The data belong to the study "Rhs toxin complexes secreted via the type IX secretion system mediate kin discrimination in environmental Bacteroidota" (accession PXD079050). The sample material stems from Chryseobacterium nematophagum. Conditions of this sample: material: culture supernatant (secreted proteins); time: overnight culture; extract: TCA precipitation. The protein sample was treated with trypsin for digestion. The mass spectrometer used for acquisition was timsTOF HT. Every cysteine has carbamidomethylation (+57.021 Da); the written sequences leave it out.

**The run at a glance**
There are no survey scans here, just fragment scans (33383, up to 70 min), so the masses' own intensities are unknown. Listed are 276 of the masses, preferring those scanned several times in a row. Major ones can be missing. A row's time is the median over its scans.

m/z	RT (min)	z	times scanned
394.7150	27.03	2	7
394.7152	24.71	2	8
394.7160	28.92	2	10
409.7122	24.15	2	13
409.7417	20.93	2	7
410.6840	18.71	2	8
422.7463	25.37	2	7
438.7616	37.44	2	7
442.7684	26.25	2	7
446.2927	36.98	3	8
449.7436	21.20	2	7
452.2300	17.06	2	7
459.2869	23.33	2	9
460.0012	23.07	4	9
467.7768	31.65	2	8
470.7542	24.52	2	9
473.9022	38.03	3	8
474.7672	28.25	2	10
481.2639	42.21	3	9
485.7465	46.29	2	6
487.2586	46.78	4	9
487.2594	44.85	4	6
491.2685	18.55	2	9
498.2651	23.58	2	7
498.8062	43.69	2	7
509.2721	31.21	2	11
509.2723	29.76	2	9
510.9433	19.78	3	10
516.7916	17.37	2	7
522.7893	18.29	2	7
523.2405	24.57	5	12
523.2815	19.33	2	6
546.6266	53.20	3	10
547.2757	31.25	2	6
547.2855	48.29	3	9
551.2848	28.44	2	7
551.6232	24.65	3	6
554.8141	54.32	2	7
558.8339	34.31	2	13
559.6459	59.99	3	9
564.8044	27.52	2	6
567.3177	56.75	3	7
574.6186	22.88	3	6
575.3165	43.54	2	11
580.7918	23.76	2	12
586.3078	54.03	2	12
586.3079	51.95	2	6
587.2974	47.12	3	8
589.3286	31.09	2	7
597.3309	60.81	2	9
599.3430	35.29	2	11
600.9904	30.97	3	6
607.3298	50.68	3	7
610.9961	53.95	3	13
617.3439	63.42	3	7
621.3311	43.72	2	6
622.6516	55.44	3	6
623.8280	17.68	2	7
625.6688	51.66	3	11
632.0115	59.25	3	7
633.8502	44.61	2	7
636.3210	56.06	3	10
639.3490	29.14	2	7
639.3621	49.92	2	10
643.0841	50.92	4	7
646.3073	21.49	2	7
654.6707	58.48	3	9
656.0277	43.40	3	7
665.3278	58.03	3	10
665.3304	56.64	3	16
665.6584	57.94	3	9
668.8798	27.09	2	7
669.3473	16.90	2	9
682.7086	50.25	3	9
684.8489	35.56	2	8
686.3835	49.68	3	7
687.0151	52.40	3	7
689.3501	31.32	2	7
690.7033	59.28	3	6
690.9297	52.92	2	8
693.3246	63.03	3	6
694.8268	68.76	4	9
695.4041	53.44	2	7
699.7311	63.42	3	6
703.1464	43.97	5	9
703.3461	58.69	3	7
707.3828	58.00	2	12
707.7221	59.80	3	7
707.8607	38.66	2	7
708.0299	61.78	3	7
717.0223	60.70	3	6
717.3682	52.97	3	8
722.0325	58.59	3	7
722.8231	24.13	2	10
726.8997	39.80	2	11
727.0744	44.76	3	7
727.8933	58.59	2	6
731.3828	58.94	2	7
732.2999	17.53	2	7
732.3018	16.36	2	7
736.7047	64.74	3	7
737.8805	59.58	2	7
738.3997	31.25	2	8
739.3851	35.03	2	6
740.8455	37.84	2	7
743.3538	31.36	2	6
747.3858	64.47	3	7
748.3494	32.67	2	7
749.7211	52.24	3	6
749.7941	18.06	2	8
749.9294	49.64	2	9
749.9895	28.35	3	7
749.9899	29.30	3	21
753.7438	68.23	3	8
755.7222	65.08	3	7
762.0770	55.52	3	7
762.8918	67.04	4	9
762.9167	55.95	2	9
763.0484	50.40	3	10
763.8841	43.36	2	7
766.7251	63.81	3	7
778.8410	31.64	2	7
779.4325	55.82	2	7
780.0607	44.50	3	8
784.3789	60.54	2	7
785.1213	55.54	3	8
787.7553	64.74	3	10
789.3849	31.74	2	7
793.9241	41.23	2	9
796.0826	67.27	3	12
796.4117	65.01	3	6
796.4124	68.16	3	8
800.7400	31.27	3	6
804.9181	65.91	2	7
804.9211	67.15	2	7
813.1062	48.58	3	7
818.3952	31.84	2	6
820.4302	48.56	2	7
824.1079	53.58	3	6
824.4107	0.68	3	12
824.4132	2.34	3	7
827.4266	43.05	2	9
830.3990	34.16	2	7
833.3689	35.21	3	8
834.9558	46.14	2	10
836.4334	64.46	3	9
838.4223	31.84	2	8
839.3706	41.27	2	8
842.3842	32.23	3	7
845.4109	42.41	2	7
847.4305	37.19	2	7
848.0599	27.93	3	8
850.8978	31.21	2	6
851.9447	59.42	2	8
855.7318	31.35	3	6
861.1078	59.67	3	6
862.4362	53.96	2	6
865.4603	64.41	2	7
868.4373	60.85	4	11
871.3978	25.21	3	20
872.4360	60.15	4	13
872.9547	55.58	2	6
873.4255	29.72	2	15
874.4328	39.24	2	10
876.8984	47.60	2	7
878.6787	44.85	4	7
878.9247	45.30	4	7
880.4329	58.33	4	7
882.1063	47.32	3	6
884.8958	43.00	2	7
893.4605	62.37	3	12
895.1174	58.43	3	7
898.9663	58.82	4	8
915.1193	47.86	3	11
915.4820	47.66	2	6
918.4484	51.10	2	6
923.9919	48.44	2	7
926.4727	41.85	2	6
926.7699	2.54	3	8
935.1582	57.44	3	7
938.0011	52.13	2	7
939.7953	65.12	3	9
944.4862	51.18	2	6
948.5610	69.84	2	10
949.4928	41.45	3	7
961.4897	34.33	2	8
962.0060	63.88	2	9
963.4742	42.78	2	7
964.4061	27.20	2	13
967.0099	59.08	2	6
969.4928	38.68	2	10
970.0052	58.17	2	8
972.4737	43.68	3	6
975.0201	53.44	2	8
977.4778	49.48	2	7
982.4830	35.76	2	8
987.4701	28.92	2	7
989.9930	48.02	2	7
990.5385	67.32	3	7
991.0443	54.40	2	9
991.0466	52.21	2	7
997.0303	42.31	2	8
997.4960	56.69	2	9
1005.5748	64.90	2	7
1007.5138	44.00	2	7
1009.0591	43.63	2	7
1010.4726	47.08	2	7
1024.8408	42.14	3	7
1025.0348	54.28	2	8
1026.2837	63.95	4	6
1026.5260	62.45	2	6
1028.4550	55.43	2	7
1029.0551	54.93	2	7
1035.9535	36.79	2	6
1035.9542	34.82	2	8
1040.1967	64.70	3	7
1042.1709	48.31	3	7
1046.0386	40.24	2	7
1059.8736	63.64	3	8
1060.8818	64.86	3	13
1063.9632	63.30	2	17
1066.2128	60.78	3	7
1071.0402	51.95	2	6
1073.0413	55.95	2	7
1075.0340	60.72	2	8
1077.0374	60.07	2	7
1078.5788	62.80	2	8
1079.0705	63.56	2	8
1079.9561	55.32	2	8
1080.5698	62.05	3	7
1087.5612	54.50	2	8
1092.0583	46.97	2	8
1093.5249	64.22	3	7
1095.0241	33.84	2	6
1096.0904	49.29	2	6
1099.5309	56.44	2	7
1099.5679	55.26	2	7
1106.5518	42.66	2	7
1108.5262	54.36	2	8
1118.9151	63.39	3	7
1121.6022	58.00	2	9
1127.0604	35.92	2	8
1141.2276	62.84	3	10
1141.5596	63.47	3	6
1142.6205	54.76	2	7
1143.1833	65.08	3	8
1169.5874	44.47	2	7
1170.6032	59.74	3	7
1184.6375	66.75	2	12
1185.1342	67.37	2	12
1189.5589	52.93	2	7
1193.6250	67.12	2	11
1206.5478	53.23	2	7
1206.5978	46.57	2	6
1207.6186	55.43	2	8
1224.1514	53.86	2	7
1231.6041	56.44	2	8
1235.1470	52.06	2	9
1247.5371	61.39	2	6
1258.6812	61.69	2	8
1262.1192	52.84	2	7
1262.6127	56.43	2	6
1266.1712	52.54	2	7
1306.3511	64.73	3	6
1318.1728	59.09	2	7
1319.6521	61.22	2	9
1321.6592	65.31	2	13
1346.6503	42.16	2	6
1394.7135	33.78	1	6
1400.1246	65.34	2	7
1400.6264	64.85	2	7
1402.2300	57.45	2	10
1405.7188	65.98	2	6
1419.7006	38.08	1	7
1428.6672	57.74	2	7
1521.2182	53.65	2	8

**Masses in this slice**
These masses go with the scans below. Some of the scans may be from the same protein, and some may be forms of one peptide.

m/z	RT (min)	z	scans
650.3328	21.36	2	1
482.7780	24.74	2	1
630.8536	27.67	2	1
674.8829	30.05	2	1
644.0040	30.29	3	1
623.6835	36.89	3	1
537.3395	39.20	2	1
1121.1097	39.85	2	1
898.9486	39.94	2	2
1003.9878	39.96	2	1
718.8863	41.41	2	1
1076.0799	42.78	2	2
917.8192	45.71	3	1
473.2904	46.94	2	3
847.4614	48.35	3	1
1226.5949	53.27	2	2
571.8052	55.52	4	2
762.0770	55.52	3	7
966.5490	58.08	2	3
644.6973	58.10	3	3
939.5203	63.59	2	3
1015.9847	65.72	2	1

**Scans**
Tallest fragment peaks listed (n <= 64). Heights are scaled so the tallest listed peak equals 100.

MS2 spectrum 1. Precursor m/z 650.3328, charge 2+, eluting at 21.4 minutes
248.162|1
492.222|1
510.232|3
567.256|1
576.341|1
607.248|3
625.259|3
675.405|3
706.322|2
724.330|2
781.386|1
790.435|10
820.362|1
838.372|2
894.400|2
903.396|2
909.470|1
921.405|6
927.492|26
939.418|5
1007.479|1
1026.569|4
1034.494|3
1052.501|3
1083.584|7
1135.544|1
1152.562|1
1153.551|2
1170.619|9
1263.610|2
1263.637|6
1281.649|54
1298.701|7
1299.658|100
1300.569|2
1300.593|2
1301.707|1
Rank 1: ESGVHDVNTLTK (confidence 0.99)
Peak identities: [(248.162, "y2"), (492.222, "b5-H2O"), (510.232, "b5"), (576.341, "y5"), (607.248, "b6-H2O"), (625.259, "b6"), (675.405, "y6"), (706.322, "b7-H2O"), (724.330, "b7"), (790.435, "y7"), (820.362, "b8-H2O"), (838.372, "b8"), (909.470, "y8-H2O"), (921.405, "b9-H2O"), (927.492, "y8"), (939.418, "b9"), (1026.569, "y9"), (1034.494, "b10-H2O"), (1052.501, "b10"), (1083.584, "y10"), (1135.544, "b11-H2O"), (1153.551, "b11"), (1170.619, "y11"), (1299.658, "parent")]

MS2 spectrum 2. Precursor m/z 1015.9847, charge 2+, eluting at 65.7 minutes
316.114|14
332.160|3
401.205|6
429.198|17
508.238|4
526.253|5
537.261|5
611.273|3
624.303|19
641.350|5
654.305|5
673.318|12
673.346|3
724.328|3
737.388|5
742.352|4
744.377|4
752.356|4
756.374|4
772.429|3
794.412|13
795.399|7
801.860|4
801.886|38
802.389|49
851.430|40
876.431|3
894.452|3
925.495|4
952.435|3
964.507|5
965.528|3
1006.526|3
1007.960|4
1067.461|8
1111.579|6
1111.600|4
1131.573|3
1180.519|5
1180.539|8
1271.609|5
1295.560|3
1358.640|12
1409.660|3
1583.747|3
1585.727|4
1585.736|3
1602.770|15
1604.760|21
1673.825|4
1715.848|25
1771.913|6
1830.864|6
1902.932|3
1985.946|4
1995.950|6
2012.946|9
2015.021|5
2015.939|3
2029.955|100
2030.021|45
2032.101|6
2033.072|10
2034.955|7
Rank 1: EADLPFSCFLGGISENFK (confidence 0.99)
Peak identities: [(316.114, "b3"), (332.160, "int(PFS)"), (401.205, "a4"), (429.198, "b4"), (508.238, "b5-H2O"), (526.253, "b5"), (537.261, "y4"), (624.303, "y5"), (673.318, "b6"), (737.388, "y6"), (742.352, "b7-H2O"), (794.412, "y7"), (801.886, "y14++"), (802.389, "y14++ iso1"), (851.430, "y8"), (964.507, "y9"), (1067.461, "b9"), (1111.579, "y10"), (1180.539, "b10"), (1271.609, "y11"), (1358.640, "y12"), (1585.736, "y14-NH3"), (1602.770, "y14"), (1715.848, "y15"), (1830.864, "y16")]

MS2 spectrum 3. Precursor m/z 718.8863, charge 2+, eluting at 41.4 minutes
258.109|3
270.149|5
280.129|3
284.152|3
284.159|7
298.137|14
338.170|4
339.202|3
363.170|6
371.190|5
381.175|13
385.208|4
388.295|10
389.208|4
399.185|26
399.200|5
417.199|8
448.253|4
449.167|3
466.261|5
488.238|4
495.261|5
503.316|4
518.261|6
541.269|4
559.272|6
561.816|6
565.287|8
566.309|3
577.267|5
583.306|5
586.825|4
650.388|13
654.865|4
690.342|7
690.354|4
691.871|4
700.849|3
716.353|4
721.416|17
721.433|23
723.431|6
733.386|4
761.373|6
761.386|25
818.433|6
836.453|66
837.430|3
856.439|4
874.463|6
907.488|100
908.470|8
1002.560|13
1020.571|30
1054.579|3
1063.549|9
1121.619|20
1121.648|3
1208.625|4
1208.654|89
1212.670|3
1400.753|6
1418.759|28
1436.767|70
Rank 1: EVSTLADAFDKIK (confidence 0.99)
Peak identities: [(258.109, "int(ADA)"), (298.137, "b3-H2O"), (371.190, "int(LADA)"), (388.295, "y3"), (399.185, "b4-H2O"), (417.199, "b4"), (449.167, "int(DAFD)"), (503.316, "y4"), (583.306, "b6-H2O"), (650.388, "y5"), (716.353, "b7"), (721.433, "y6"), (818.433, "y7-H2O"), (836.453, "y7"), (907.488, "y8"), (1002.560, "y9-H2O"), (1020.571, "y9"), (1121.619, "y10"), (1208.654, "y11"), (1436.767, "parent")]

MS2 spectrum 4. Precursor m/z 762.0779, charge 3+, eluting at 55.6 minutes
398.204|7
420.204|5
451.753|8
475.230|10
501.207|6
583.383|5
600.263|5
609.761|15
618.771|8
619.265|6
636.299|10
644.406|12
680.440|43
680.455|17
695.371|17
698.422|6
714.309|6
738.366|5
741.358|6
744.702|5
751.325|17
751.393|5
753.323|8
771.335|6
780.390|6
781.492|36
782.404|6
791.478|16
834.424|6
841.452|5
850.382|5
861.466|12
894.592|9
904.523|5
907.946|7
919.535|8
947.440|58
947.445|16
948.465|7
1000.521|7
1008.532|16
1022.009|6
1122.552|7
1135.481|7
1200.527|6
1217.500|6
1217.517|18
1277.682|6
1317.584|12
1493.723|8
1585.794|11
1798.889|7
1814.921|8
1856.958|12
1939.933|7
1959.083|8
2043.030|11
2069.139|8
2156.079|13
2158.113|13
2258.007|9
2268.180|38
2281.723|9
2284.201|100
Rank 1: KLDILDYFNENQFEVLKR (confidence 0.99)
Peak identities: [(451.753, "y7-NH3++"), (583.383, "b5"), (644.406, "y5"), (698.422, "b6"), (738.366, "b12-H2O++"), (791.478, "y6"), (861.466, "b7"), (907.946, "y14++"), (919.535, "y7"), (1008.532, "b8"), (1022.009, "y16++"), (1493.723, "b12"), (1814.921, "y14"), (2043.030, "y16"), (2156.079, "y17"), (2284.201, "parent")]

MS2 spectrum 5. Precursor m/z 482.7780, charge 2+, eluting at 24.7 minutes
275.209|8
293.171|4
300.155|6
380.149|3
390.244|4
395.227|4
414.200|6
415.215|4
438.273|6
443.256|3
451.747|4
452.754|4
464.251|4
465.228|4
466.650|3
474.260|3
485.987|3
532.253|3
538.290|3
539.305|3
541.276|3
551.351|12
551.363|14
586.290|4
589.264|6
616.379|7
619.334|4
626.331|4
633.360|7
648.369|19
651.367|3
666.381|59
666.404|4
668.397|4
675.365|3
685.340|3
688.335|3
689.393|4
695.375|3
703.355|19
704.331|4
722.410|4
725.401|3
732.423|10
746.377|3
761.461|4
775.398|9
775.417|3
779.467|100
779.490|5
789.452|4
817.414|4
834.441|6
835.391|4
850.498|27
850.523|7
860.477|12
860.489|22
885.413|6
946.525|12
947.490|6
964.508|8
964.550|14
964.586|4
Rank 1: NALDLYKK (confidence 0.99)
Peak identities: [(275.209, "y2"), (300.155, "int(ALD)"), (390.244, "y6++"), (414.200, "b4"), (438.273, "y3"), (474.260, "parent-NH3++"), (551.351, "y4"), (648.369, "y5-H2O"), (666.381, "y5"), (761.461, "y6-H2O"), (779.467, "y6"), (850.498, "y7"), (964.550, "parent")]

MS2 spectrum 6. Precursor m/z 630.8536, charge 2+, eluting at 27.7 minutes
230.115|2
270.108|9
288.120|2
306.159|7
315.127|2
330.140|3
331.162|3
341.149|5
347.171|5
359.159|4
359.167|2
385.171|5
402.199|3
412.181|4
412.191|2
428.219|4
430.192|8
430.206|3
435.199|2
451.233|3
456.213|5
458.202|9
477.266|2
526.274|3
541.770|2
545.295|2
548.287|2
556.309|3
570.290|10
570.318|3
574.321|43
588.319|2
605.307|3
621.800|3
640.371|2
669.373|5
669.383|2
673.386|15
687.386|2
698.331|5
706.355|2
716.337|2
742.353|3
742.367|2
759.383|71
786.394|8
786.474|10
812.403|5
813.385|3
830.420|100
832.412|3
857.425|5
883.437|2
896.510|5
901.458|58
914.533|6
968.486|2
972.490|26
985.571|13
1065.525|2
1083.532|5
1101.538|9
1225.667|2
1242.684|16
Rank 1: QFAQLVPSDKK (confidence 0.99)
Peak identities: [(330.140, "b3-NH3"), (331.162, "int(SDK)"), (347.171, "b3"), (458.202, "b4-NH3"), (477.266, "y4"), (556.309, "y5-H2O"), (574.321, "y5"), (588.319, "b5"), (669.373, "b6-H2O"), (673.386, "y6"), (687.386, "b6"), (786.474, "y7"), (896.510, "y8-H2O"), (914.533, "y8"), (968.486, "b9-H2O"), (985.571, "y9")]

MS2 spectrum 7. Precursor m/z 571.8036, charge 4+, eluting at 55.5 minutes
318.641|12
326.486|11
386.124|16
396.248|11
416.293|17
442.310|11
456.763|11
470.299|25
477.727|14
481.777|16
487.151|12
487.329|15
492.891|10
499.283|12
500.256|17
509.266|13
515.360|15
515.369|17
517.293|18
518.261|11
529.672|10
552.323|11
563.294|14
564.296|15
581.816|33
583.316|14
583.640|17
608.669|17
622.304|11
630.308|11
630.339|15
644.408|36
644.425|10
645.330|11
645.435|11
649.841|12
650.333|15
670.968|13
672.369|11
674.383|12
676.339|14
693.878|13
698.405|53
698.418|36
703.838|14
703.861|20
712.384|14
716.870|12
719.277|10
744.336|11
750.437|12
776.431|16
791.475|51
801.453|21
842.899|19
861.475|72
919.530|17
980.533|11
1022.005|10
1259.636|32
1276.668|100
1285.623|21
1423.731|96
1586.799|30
Same neutral mass as scan 4, at another charge and at about the same time. The peaks in common include scan 4's b6, b7, y5, y6, y7 and y16++.
Rank 1: KLDILDYFNENQFEVLKR (confidence 0.99)
Peak identities: [(396.248, "y6++"), (416.293, "y3"), (470.299, "b4"), (515.369, "y4"), (517.293, "y8++"), (581.816, "y9++"), (644.408, "y5"), (698.405, "b6"), (703.861, "y11-NH3++"), (712.384, "y11++"), (791.475, "y6"), (842.899, "y13-NH3++"), (861.475, "b7"), (919.530, "y7"), (1022.005, "y16++"), (1259.636, "y10-NH3"), (1276.668, "y10"), (1423.731, "y11"), (1586.799, "y12")]

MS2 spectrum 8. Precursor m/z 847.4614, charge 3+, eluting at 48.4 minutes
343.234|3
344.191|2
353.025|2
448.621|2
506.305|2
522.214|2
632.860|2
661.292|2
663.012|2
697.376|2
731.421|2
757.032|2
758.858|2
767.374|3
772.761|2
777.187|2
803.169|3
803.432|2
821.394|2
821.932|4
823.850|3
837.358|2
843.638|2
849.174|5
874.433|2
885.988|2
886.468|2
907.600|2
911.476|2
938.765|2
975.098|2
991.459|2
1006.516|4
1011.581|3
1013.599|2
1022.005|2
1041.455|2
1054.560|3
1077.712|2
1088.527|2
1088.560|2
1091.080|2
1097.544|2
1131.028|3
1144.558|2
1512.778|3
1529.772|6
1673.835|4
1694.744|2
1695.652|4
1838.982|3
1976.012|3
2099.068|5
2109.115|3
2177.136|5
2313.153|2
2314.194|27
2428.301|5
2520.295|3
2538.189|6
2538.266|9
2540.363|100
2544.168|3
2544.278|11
Rank 1: ILHADFYQLADNKPVIMEVPVK (confidence 0.90)
Peak identities: [(343.234, "y3"), (506.305, "y9++"), (697.376, "b6"), (911.476, "b16-NH3++"), (1011.581, "y9"), (1512.778, "b13-NH3"), (1529.772, "b13"), (1838.982, "b16"), (2099.068, "b18"), (2177.136, "y19"), (2314.194, "y20"), (2540.363, "parent")]

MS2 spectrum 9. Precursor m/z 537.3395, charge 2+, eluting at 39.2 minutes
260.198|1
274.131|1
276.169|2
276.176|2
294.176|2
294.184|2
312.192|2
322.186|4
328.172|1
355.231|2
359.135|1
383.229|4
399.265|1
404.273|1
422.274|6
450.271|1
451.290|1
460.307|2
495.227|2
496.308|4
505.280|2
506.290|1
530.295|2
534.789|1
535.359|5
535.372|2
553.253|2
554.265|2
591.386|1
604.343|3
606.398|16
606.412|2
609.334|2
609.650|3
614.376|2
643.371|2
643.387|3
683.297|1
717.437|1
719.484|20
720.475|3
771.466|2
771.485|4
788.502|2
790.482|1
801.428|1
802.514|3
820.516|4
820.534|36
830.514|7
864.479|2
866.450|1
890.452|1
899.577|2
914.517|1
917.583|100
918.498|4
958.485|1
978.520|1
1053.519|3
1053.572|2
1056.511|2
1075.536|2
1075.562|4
Rank 1: GVPTLAIFKK (confidence 0.99)
Peak identities: [(276.169, "int(FK)"), (294.184, "int(PTL-H2O)"), (312.192, "int(PTL)"), (383.229, "int(PTLA)"), (422.274, "y3"), (450.271, "b5-H2O"), (535.359, "y4"), (606.398, "y5"), (719.484, "y6"), (802.514, "y7-H2O"), (820.534, "y7"), (899.577, "y8-H2O"), (917.583, "y8")]

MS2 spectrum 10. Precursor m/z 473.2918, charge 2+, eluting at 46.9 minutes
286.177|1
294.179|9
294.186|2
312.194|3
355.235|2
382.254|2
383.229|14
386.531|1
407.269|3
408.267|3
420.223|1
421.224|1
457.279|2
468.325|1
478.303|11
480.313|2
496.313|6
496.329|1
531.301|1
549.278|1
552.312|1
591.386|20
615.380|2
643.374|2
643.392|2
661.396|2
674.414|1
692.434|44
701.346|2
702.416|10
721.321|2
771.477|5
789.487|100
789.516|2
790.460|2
Relative to scan 9, the neutral mass is about 128.10 Da lighter. Shifted by that mass: that scan's y3 to 294.179 (y2 here), y4 to 407.269 (y3 here), y5 to 478.303 (y4 here), y6 to 591.386 (y5 here), y7 to 692.434 (y6 here).
Rank 1: GVPTLAIFK (confidence 0.99)
Peak identities: [(286.177, "int(TLA)"), (294.179, "y2"), (312.194, "int(PTL)"), (383.229, "int(PTLA)"), (407.269, "y3"), (478.303, "y4"), (496.313, "int(PTLAI)"), (591.386, "y5"), (692.434, "y6"), (771.477, "y7-H2O"), (789.487, "y7")]

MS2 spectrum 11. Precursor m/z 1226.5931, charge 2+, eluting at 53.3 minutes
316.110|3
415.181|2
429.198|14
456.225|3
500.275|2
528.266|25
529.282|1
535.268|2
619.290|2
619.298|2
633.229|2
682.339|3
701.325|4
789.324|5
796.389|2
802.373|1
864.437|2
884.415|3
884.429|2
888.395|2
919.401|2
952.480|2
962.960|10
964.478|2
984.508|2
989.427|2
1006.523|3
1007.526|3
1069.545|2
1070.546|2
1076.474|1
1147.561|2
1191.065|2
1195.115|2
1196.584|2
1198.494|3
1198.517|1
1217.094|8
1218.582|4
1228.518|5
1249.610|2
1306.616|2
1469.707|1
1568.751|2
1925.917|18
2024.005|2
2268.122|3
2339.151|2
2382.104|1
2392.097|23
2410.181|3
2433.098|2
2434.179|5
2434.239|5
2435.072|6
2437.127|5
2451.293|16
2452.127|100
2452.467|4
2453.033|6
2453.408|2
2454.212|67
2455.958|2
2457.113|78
Rank 1: DAELVPCVVYGGGEPLNFSATEK (confidence 0.90)
Peak identities: [(316.110, "b3"), (429.198, "b4"), (500.275, "a5"), (528.266, "b5"), (535.268, "y5"), (682.339, "y6"), (796.389, "y7"), (884.415, "b8"), (962.960, "y18++"), (1006.523, "y9"), (1249.610, "y12"), (1306.616, "y13"), (1469.707, "y14"), (1568.751, "y15"), (2024.005, "y19")]

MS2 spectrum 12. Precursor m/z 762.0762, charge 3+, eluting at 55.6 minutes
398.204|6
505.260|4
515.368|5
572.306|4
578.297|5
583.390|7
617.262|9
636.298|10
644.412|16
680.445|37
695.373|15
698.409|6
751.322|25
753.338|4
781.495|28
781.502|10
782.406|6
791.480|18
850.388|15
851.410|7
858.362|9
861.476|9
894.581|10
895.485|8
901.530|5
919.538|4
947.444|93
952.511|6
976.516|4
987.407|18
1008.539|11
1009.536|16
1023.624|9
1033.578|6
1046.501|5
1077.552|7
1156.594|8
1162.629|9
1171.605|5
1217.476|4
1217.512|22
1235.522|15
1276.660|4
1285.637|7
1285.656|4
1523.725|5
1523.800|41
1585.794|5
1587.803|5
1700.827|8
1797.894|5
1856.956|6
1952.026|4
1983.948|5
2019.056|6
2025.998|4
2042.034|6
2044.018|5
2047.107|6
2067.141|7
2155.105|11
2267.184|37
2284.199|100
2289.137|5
Same precursor as scan 4 and at about the same time. Shared peaks include scan 4's b5, b6, b7, b8, y5, y6 and y7.
Rank 1: KLDILDYFNENQFEVLKR (confidence 0.90)
Peak identities: [(515.368, "y4"), (583.390, "b5"), (644.412, "y5"), (698.409, "b6"), (791.480, "y6"), (851.410, "y13++"), (861.476, "b7"), (901.530, "y7-H2O"), (919.538, "y7"), (1008.539, "b8"), (1033.578, "y8"), (1162.629, "y9"), (1276.660, "y10"), (1797.894, "y14-NH3"), (2025.998, "y16-NH3"), (2284.199, "parent")]

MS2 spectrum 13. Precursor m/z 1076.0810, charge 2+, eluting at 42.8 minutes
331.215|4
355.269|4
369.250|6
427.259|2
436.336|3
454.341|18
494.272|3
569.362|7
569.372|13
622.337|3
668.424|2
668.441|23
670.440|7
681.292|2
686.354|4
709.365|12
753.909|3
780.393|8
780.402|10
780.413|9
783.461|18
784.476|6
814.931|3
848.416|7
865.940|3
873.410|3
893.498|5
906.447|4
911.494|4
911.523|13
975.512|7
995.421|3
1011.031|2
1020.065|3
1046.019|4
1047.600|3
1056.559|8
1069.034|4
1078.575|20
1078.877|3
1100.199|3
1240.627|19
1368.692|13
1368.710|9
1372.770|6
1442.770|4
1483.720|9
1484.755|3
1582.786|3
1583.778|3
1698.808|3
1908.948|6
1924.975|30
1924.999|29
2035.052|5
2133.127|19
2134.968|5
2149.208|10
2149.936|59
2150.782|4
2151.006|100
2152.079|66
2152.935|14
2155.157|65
Rank 1: IIKVDVDQYPSIASQYGVR (confidence 0.99)
Peak identities: [(331.215, "y3"), (355.269, "b3"), (436.336, "b4-H2O"), (454.341, "b4"), (494.272, "y4"), (569.362, "b5"), (622.337, "y5"), (668.441, "b6"), (709.365, "y6"), (780.402, "y7"), (783.461, "b7"), (893.498, "y8"), (911.523, "b8"), (1011.031, "y18-NH3++"), (1056.559, "b9-H2O"), (1240.627, "y11"), (1368.692, "y12"), (1442.770, "b13"), (1483.720, "y13"), (1582.786, "y14"), (1583.778, "y14 iso1"), (1924.975, "y17")]

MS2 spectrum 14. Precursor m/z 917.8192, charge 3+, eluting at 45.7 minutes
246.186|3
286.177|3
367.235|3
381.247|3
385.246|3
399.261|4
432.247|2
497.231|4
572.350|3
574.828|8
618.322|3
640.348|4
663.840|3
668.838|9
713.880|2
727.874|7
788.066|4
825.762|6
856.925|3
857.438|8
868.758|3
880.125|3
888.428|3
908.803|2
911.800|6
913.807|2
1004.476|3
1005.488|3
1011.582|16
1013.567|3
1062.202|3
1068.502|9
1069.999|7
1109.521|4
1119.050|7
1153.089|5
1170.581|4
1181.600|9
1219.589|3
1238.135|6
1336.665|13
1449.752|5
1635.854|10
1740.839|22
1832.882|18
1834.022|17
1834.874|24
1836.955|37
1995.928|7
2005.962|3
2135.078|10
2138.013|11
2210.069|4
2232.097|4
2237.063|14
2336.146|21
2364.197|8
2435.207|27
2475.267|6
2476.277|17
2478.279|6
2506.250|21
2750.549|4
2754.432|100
Rank 1: LYIGGIKNDSYTFMHPDNAVVVAVK (confidence 0.99)
Peak identities: [(246.186, "y2"), (399.261, "y4-NH3"), (574.828, "y11++"), (640.348, "y12++"), (713.880, "y13++"), (727.874, "b13-H2O++"), (788.066, "y22+++"), (825.762, "y23+++"), (911.800, "parent-H2O+++"), (1011.582, "y10"), (1119.050, "b20++"), (1153.089, "y21++"), (1181.600, "y22++"), (1238.135, "y23++"), (1740.839, "b15"), (2135.078, "y19"), (2138.013, "b19"), (2237.063, "b20"), (2336.146, "b21"), (2435.207, "b22"), (2475.267, "y23"), (2476.277, "y23 iso1"), (2506.250, "b23")]

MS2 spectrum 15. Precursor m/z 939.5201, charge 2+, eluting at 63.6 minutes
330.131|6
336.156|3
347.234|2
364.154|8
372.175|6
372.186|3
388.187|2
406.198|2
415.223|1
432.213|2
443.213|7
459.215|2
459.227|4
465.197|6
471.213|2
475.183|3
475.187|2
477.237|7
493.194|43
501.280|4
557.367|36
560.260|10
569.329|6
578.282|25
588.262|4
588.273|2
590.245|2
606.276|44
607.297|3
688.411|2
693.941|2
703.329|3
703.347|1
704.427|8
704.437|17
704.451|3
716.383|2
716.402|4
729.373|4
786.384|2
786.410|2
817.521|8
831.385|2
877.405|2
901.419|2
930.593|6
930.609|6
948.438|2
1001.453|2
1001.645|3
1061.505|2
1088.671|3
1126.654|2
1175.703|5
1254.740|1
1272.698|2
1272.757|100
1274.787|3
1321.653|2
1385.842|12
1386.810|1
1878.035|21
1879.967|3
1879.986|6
Rank 1: YAEELPSSALLFPLSLK (confidence 0.99)
Peak identities: [(330.131, "int(AEE)"), (336.156, "a3"), (347.234, "y3"), (364.154, "b3"), (372.175, "int(EEL)"), (443.213, "int(AEEL)"), (465.197, "a4"), (475.183, "b4-H2O"), (493.194, "b4"), (557.367, "y5"), (569.329, "int(PSSALL)"), (578.282, "a5"), (588.262, "b5-H2O"), (606.276, "b5"), (703.329, "b6"), (704.437, "y6"), (817.521, "y7"), (877.405, "b8"), (930.609, "y8"), (948.438, "b9"), (1001.645, "y9"), (1061.505, "b10"), (1088.671, "y10"), (1175.703, "y11"), (1254.740, "y12-H2O"), (1272.757, "y12"), (1321.653, "b12"), (1385.842, "y13"), (1878.035, "parent")]

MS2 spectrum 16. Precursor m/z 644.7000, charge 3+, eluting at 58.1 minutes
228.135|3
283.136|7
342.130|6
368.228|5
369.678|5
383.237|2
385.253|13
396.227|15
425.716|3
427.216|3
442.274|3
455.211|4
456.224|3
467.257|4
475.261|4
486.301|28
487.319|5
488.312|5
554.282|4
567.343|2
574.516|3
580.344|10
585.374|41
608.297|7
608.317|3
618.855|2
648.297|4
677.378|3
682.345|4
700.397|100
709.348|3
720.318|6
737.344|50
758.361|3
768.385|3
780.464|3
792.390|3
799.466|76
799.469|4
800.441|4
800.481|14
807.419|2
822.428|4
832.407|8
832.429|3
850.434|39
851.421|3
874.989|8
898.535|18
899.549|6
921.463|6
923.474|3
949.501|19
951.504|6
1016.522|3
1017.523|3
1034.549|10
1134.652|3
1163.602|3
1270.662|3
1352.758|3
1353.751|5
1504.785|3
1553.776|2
Rank 1: AIPANLPDEIVVDVTPLR (confidence 0.99)
Peak identities: [(342.130, "int(PDE)"), (368.228, "y3-NH3"), (385.253, "y3"), (455.211, "int(LPDE)"), (467.257, "b5"), (486.301, "y4"), (554.282, "int(PDEIV)"), (580.344, "b6"), (585.374, "y5"), (700.397, "y6"), (799.469, "y7"), (898.535, "y8"), (921.463, "b9"), (1017.523, "b10-NH3"), (1034.549, "b10")]

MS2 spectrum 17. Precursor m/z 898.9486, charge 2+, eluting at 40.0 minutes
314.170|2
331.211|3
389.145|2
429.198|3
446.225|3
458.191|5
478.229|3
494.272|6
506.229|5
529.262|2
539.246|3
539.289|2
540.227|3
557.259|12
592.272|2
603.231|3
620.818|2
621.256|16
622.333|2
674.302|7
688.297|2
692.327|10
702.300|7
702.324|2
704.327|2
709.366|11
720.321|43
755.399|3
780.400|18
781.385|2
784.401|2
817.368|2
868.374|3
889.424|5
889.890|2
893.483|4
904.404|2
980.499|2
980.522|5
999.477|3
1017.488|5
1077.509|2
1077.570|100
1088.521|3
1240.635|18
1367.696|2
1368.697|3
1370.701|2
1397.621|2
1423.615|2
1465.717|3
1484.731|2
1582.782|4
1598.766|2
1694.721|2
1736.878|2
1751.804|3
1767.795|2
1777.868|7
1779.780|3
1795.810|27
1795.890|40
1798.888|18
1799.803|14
Compared with scan 13, this peptide measures about 354.26 Da lighter. Shared peaks include scan 13's y4, y5, y6, y7, y8, y11, y12 and y14. Moved by the same mass: scan 13's b6 to 314.170 (b3 here), b7 to 429.198 (b4 here), b8 to 557.259 (b5 here), b13 to 1088.521 (b10 here).
Rank 1: VDVDQYPSIASQYGVR (confidence 0.99)
Peak identities: [(314.170, "b3"), (331.211, "y3"), (429.198, "b4"), (458.191, "int(DVDQ)"), (494.272, "y4"), (506.229, "int(VDQY)"), (529.262, "a5"), (539.246, "b5-H2O"), (539.289, "y10++"), (540.227, "b5-NH3"), (557.259, "b5"), (620.818, "y11++"), (622.333, "y5"), (692.327, "y6-NH3"), (702.300, "b6-H2O"), (709.366, "y6"), (720.321, "b6"), (780.400, "y7"), (817.368, "b7"), (893.483, "y8"), (904.404, "b8"), (980.522, "y9"), (999.477, "b9-H2O"), (1017.488, "b9"), (1077.570, "y10"), (1088.521, "b10"), (1240.635, "y11"), (1368.697, "y12"), (1465.717, "y13-H2O"), (1582.782, "y14")]

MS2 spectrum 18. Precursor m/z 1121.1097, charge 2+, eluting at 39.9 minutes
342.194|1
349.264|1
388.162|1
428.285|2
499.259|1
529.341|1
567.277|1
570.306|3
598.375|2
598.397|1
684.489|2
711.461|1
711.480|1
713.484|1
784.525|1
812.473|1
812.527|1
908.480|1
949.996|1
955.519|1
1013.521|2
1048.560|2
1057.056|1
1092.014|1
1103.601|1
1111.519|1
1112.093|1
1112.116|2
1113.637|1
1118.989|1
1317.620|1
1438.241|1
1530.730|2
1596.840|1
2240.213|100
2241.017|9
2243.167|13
Rank 1: SKVLGLITAN[+0.9840]TECIAVAGTHGK (confidence 0.55) or SKVLGLITANTECIAVAGTHGK as its M+1 isotope (confidence 0.35)
Peak identities, taking the likeliest candidate: [(428.285, "b4"), (499.259, "y5"), (570.306, "y6"), (598.397, "b6"), (711.480, "b7"), (812.527, "b8"), (1013.521, "y10"), (1112.093, "parent-H2O++"), (1530.730, "y15")]

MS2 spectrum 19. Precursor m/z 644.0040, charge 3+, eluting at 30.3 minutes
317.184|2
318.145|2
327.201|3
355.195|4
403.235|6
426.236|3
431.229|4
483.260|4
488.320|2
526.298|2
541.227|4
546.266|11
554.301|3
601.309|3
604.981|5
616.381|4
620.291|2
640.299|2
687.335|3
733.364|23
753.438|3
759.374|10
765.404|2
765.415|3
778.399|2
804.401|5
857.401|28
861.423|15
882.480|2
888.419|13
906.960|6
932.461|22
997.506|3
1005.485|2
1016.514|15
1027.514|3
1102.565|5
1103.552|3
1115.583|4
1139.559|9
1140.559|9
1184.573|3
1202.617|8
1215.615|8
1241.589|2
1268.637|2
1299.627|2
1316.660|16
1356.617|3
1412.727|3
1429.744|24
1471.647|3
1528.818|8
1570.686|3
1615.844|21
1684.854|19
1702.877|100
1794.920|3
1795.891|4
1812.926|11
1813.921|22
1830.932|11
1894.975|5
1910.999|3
Rank 1: VQSSVLNSVKENVGENAR (confidence 0.99)
Peak identities: [(483.260, "b5-H2O"), (546.266, "y5"), (759.374, "y7"), (888.419, "y8"), (906.960, "y17-H2O++"), (1016.514, "y9"), (1115.583, "y10"), (1202.617, "y11"), (1299.627, "y12-NH3"), (1316.660, "y12"), (1412.727, "y13-NH3"), (1429.744, "y13"), (1528.818, "y14"), (1615.844, "y15"), (1684.854, "b16"), (1702.877, "y16"), (1812.926, "y17-H2O"), (1813.921, "y17-NH3"), (1830.932, "y17")]

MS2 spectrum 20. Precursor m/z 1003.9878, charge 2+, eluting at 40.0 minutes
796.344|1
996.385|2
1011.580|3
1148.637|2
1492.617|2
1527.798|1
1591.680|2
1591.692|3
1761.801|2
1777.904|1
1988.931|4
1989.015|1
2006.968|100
Compared with scan 14, the neutral mass is about 744.47 Da lighter. The peaks in common include scan 14's y10. Moved by the same mass: scan 14's b15 to 996.385 (b8 here), b20 to 1492.617 (b13 here), b21 to 1591.680 (b14 here).
Rank 1: NDSYTFMHPDNAVVVAVK (confidence 0.90)
Peak identities: [(796.344, "b14++"), (996.385, "b8"), (1011.580, "y10"), (1148.637, "y11"), (1492.617, "b13"), (1527.798, "y14"), (1591.680, "b14"), (1777.904, "y16"), (2006.968, "parent")]

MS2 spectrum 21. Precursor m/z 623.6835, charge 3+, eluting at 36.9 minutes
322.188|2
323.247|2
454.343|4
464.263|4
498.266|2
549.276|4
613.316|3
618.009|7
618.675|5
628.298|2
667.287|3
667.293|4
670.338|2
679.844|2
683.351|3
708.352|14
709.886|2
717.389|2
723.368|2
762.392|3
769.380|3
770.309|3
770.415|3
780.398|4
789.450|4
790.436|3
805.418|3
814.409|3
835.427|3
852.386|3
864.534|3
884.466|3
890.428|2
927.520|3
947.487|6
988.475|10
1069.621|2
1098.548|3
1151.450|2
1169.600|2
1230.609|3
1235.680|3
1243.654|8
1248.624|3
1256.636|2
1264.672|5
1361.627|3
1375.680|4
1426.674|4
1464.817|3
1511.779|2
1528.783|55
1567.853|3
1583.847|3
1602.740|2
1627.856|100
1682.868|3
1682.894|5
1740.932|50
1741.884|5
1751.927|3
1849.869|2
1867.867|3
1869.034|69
Rank 1: KLVLGDRVPEEVEMVR (confidence 0.99)
Peak identities: [(323.247, "b3-H2O"), (454.343, "b4"), (613.316, "y10-H2O++"), (618.009, "parent-NH3+++"), (679.844, "y11++"), (708.352, "y12++"), (762.392, "y6"), (805.418, "y14-H2O++"), (864.534, "b8-NH3"), (988.475, "y8"), (1243.654, "y10"), (1464.817, "b13"), (1511.779, "y13-NH3"), (1528.783, "y13"), (1627.856, "y14"), (1740.932, "y15"), (1869.034, "parent")]

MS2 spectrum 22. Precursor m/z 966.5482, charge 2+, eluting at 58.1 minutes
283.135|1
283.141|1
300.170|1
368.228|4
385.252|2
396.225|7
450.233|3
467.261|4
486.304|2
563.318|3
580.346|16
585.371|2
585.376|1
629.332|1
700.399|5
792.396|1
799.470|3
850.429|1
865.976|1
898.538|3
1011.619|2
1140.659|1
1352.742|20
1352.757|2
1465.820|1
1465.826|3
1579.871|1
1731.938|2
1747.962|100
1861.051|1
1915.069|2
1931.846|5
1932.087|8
The same neutral mass as scan 16, at another charge and at about the same time. Recurring here: that scan's b5, b6, y3, y4, y5, y6, y7 and y8.
Rank 1: AIPANLPDEIVVDVTPLR (confidence 0.99)
Peak identities: [(283.141, "int(PAN)"), (368.228, "y3-NH3"), (385.252, "y3"), (396.225, "int(IPAN)"), (450.233, "b5-NH3"), (467.261, "b5"), (486.304, "y4"), (563.318, "b6-NH3"), (580.346, "b6"), (585.371, "y5"), (700.399, "y6"), (799.470, "y7"), (865.976, "y16-NH3++"), (898.538, "y8"), (1011.619, "y9"), (1140.659, "y10"), (1352.742, "y12"), (1465.826, "y13"), (1579.871, "y14"), (1747.962, "y16"), (1861.051, "y17"), (1932.087, "parent")]

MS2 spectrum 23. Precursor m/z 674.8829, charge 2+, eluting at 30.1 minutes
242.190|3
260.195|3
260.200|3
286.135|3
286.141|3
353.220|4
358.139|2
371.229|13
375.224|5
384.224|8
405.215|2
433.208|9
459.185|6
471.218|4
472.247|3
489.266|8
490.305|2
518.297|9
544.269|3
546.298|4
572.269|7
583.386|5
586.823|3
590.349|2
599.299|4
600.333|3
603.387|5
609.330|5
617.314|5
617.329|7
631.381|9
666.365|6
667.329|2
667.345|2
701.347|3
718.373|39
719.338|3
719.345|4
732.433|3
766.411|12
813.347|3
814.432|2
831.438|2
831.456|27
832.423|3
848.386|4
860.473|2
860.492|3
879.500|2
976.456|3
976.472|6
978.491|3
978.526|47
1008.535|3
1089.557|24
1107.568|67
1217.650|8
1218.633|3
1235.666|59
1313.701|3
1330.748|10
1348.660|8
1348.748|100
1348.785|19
Rank 1: IKEFLTQNDIK (confidence 0.99)
Peak identities: [(260.195, "y2"), (353.220, "b3-H2O"), (371.229, "b3"), (375.224, "y3"), (405.215, "int(KEF)"), (459.185, "int(TQND)"), (471.218, "int(QNDI)"), (489.266, "y4"), (490.305, "a4"), (518.297, "b4"), (603.387, "a5"), (609.330, "y10-H2O++"), (617.329, "y5"), (631.381, "b5"), (666.365, "parent-NH3++"), (701.347, "y6-NH3"), (718.373, "y6"), (732.433, "b6"), (814.432, "y7-NH3"), (831.456, "y7"), (860.492, "b7"), (978.526, "y8"), (1089.557, "b9"), (1107.568, "y9"), (1217.650, "y10-H2O"), (1218.633, "y10-NH3"), (1235.666, "y10"), (1348.748, "parent")]

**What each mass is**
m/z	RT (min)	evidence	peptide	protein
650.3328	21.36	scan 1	ESGVHDVNTLTK	Thioredoxin (A0A3M7LEZ3)
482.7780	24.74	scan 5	NALDLYKK	Histidine kinase (A0A3M7LBM3)
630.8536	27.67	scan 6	QFAQLVPSDKK	murC
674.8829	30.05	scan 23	IKEFLTQNDIK	pepE
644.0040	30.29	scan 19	VQSSVLNSVKENVGENAR	Thioredoxin (A0A3M7LEZ3)
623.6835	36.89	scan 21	KLVLGDRVPEEVEMVR	Histidine kinase (A0A3M7LBM3)
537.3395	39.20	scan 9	GVPTLAIFKK	Thioredoxin (A0A3M7LEZ3)
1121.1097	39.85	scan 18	SKVLGLITAN[+0.9840]TECIAVAGTHGK (uncertain)	murC
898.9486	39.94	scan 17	VDVDQYPSIASQYGVR	Thioredoxin (A0A3M7LEZ3)
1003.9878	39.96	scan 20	NDSYTFMHPDNAVVVAVK	rplY
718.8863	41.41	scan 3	EVSTLADAFDKIK	murC
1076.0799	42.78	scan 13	IIKVDVDQYPSIASQYGVR	Thioredoxin (A0A3M7LEZ3)
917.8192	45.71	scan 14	LYIGGIKNDSYTFMHPDNAVVVAVK	rplY
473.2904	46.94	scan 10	GVPTLAIFK	Thioredoxin (A0A3M7LEZ3)
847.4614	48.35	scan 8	ILHADFYQLADNKPVIMEVPVK	rplY
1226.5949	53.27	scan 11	DAELVPCVVYGGGEPLNFSATEK	rplY
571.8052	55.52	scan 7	KLDILDYFNENQFEVLKR	murC
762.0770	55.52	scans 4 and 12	KLDILDYFNENQFEVLKR	murC
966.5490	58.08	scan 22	AIPANLPDEIVVDVTPLR	rplY
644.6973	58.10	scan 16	AIPANLPDEIVVDVTPLR	rplY
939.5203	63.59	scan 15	YAEELPSSALLFPLSLK	Histidine kinase (A0A3M7LBM3)
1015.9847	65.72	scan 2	EADLPFSCFLGGISENFK	murC

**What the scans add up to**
- Scans 1, 9, 10, 13, 17 and 19: 6 peptides of Thioredoxin (D1632_01380, A0A3M7LEZ3). These scans cover residues 29-75 and 82-93 of its 99 residues.
- Scans 2, 3, 4, 6, 7, 12 and 18: 5 peptides of UDP-N-acetylmuramate--L-alanine ligase (murC, A0A3M7LDV2). These scans cover residues 83-122, 135-152, 207-217 and 411-423 of its 456 residues.
- Scans 5, 15 and 21: 3 peptides of Histidine kinase (D1632_08240, A0A3M7LBM3). These scans cover residues 219-226, 231-247 and 322-337 of its 380 residues.
- Scans 8, 11, 14, 16, 20 and 22: 5 peptides of Large ribosomal subunit protein bL25 (rplY, A0A3M7LFN0). These scans cover residues 24-46, 85-106, 131-148 and 153-177 of its 211 residues.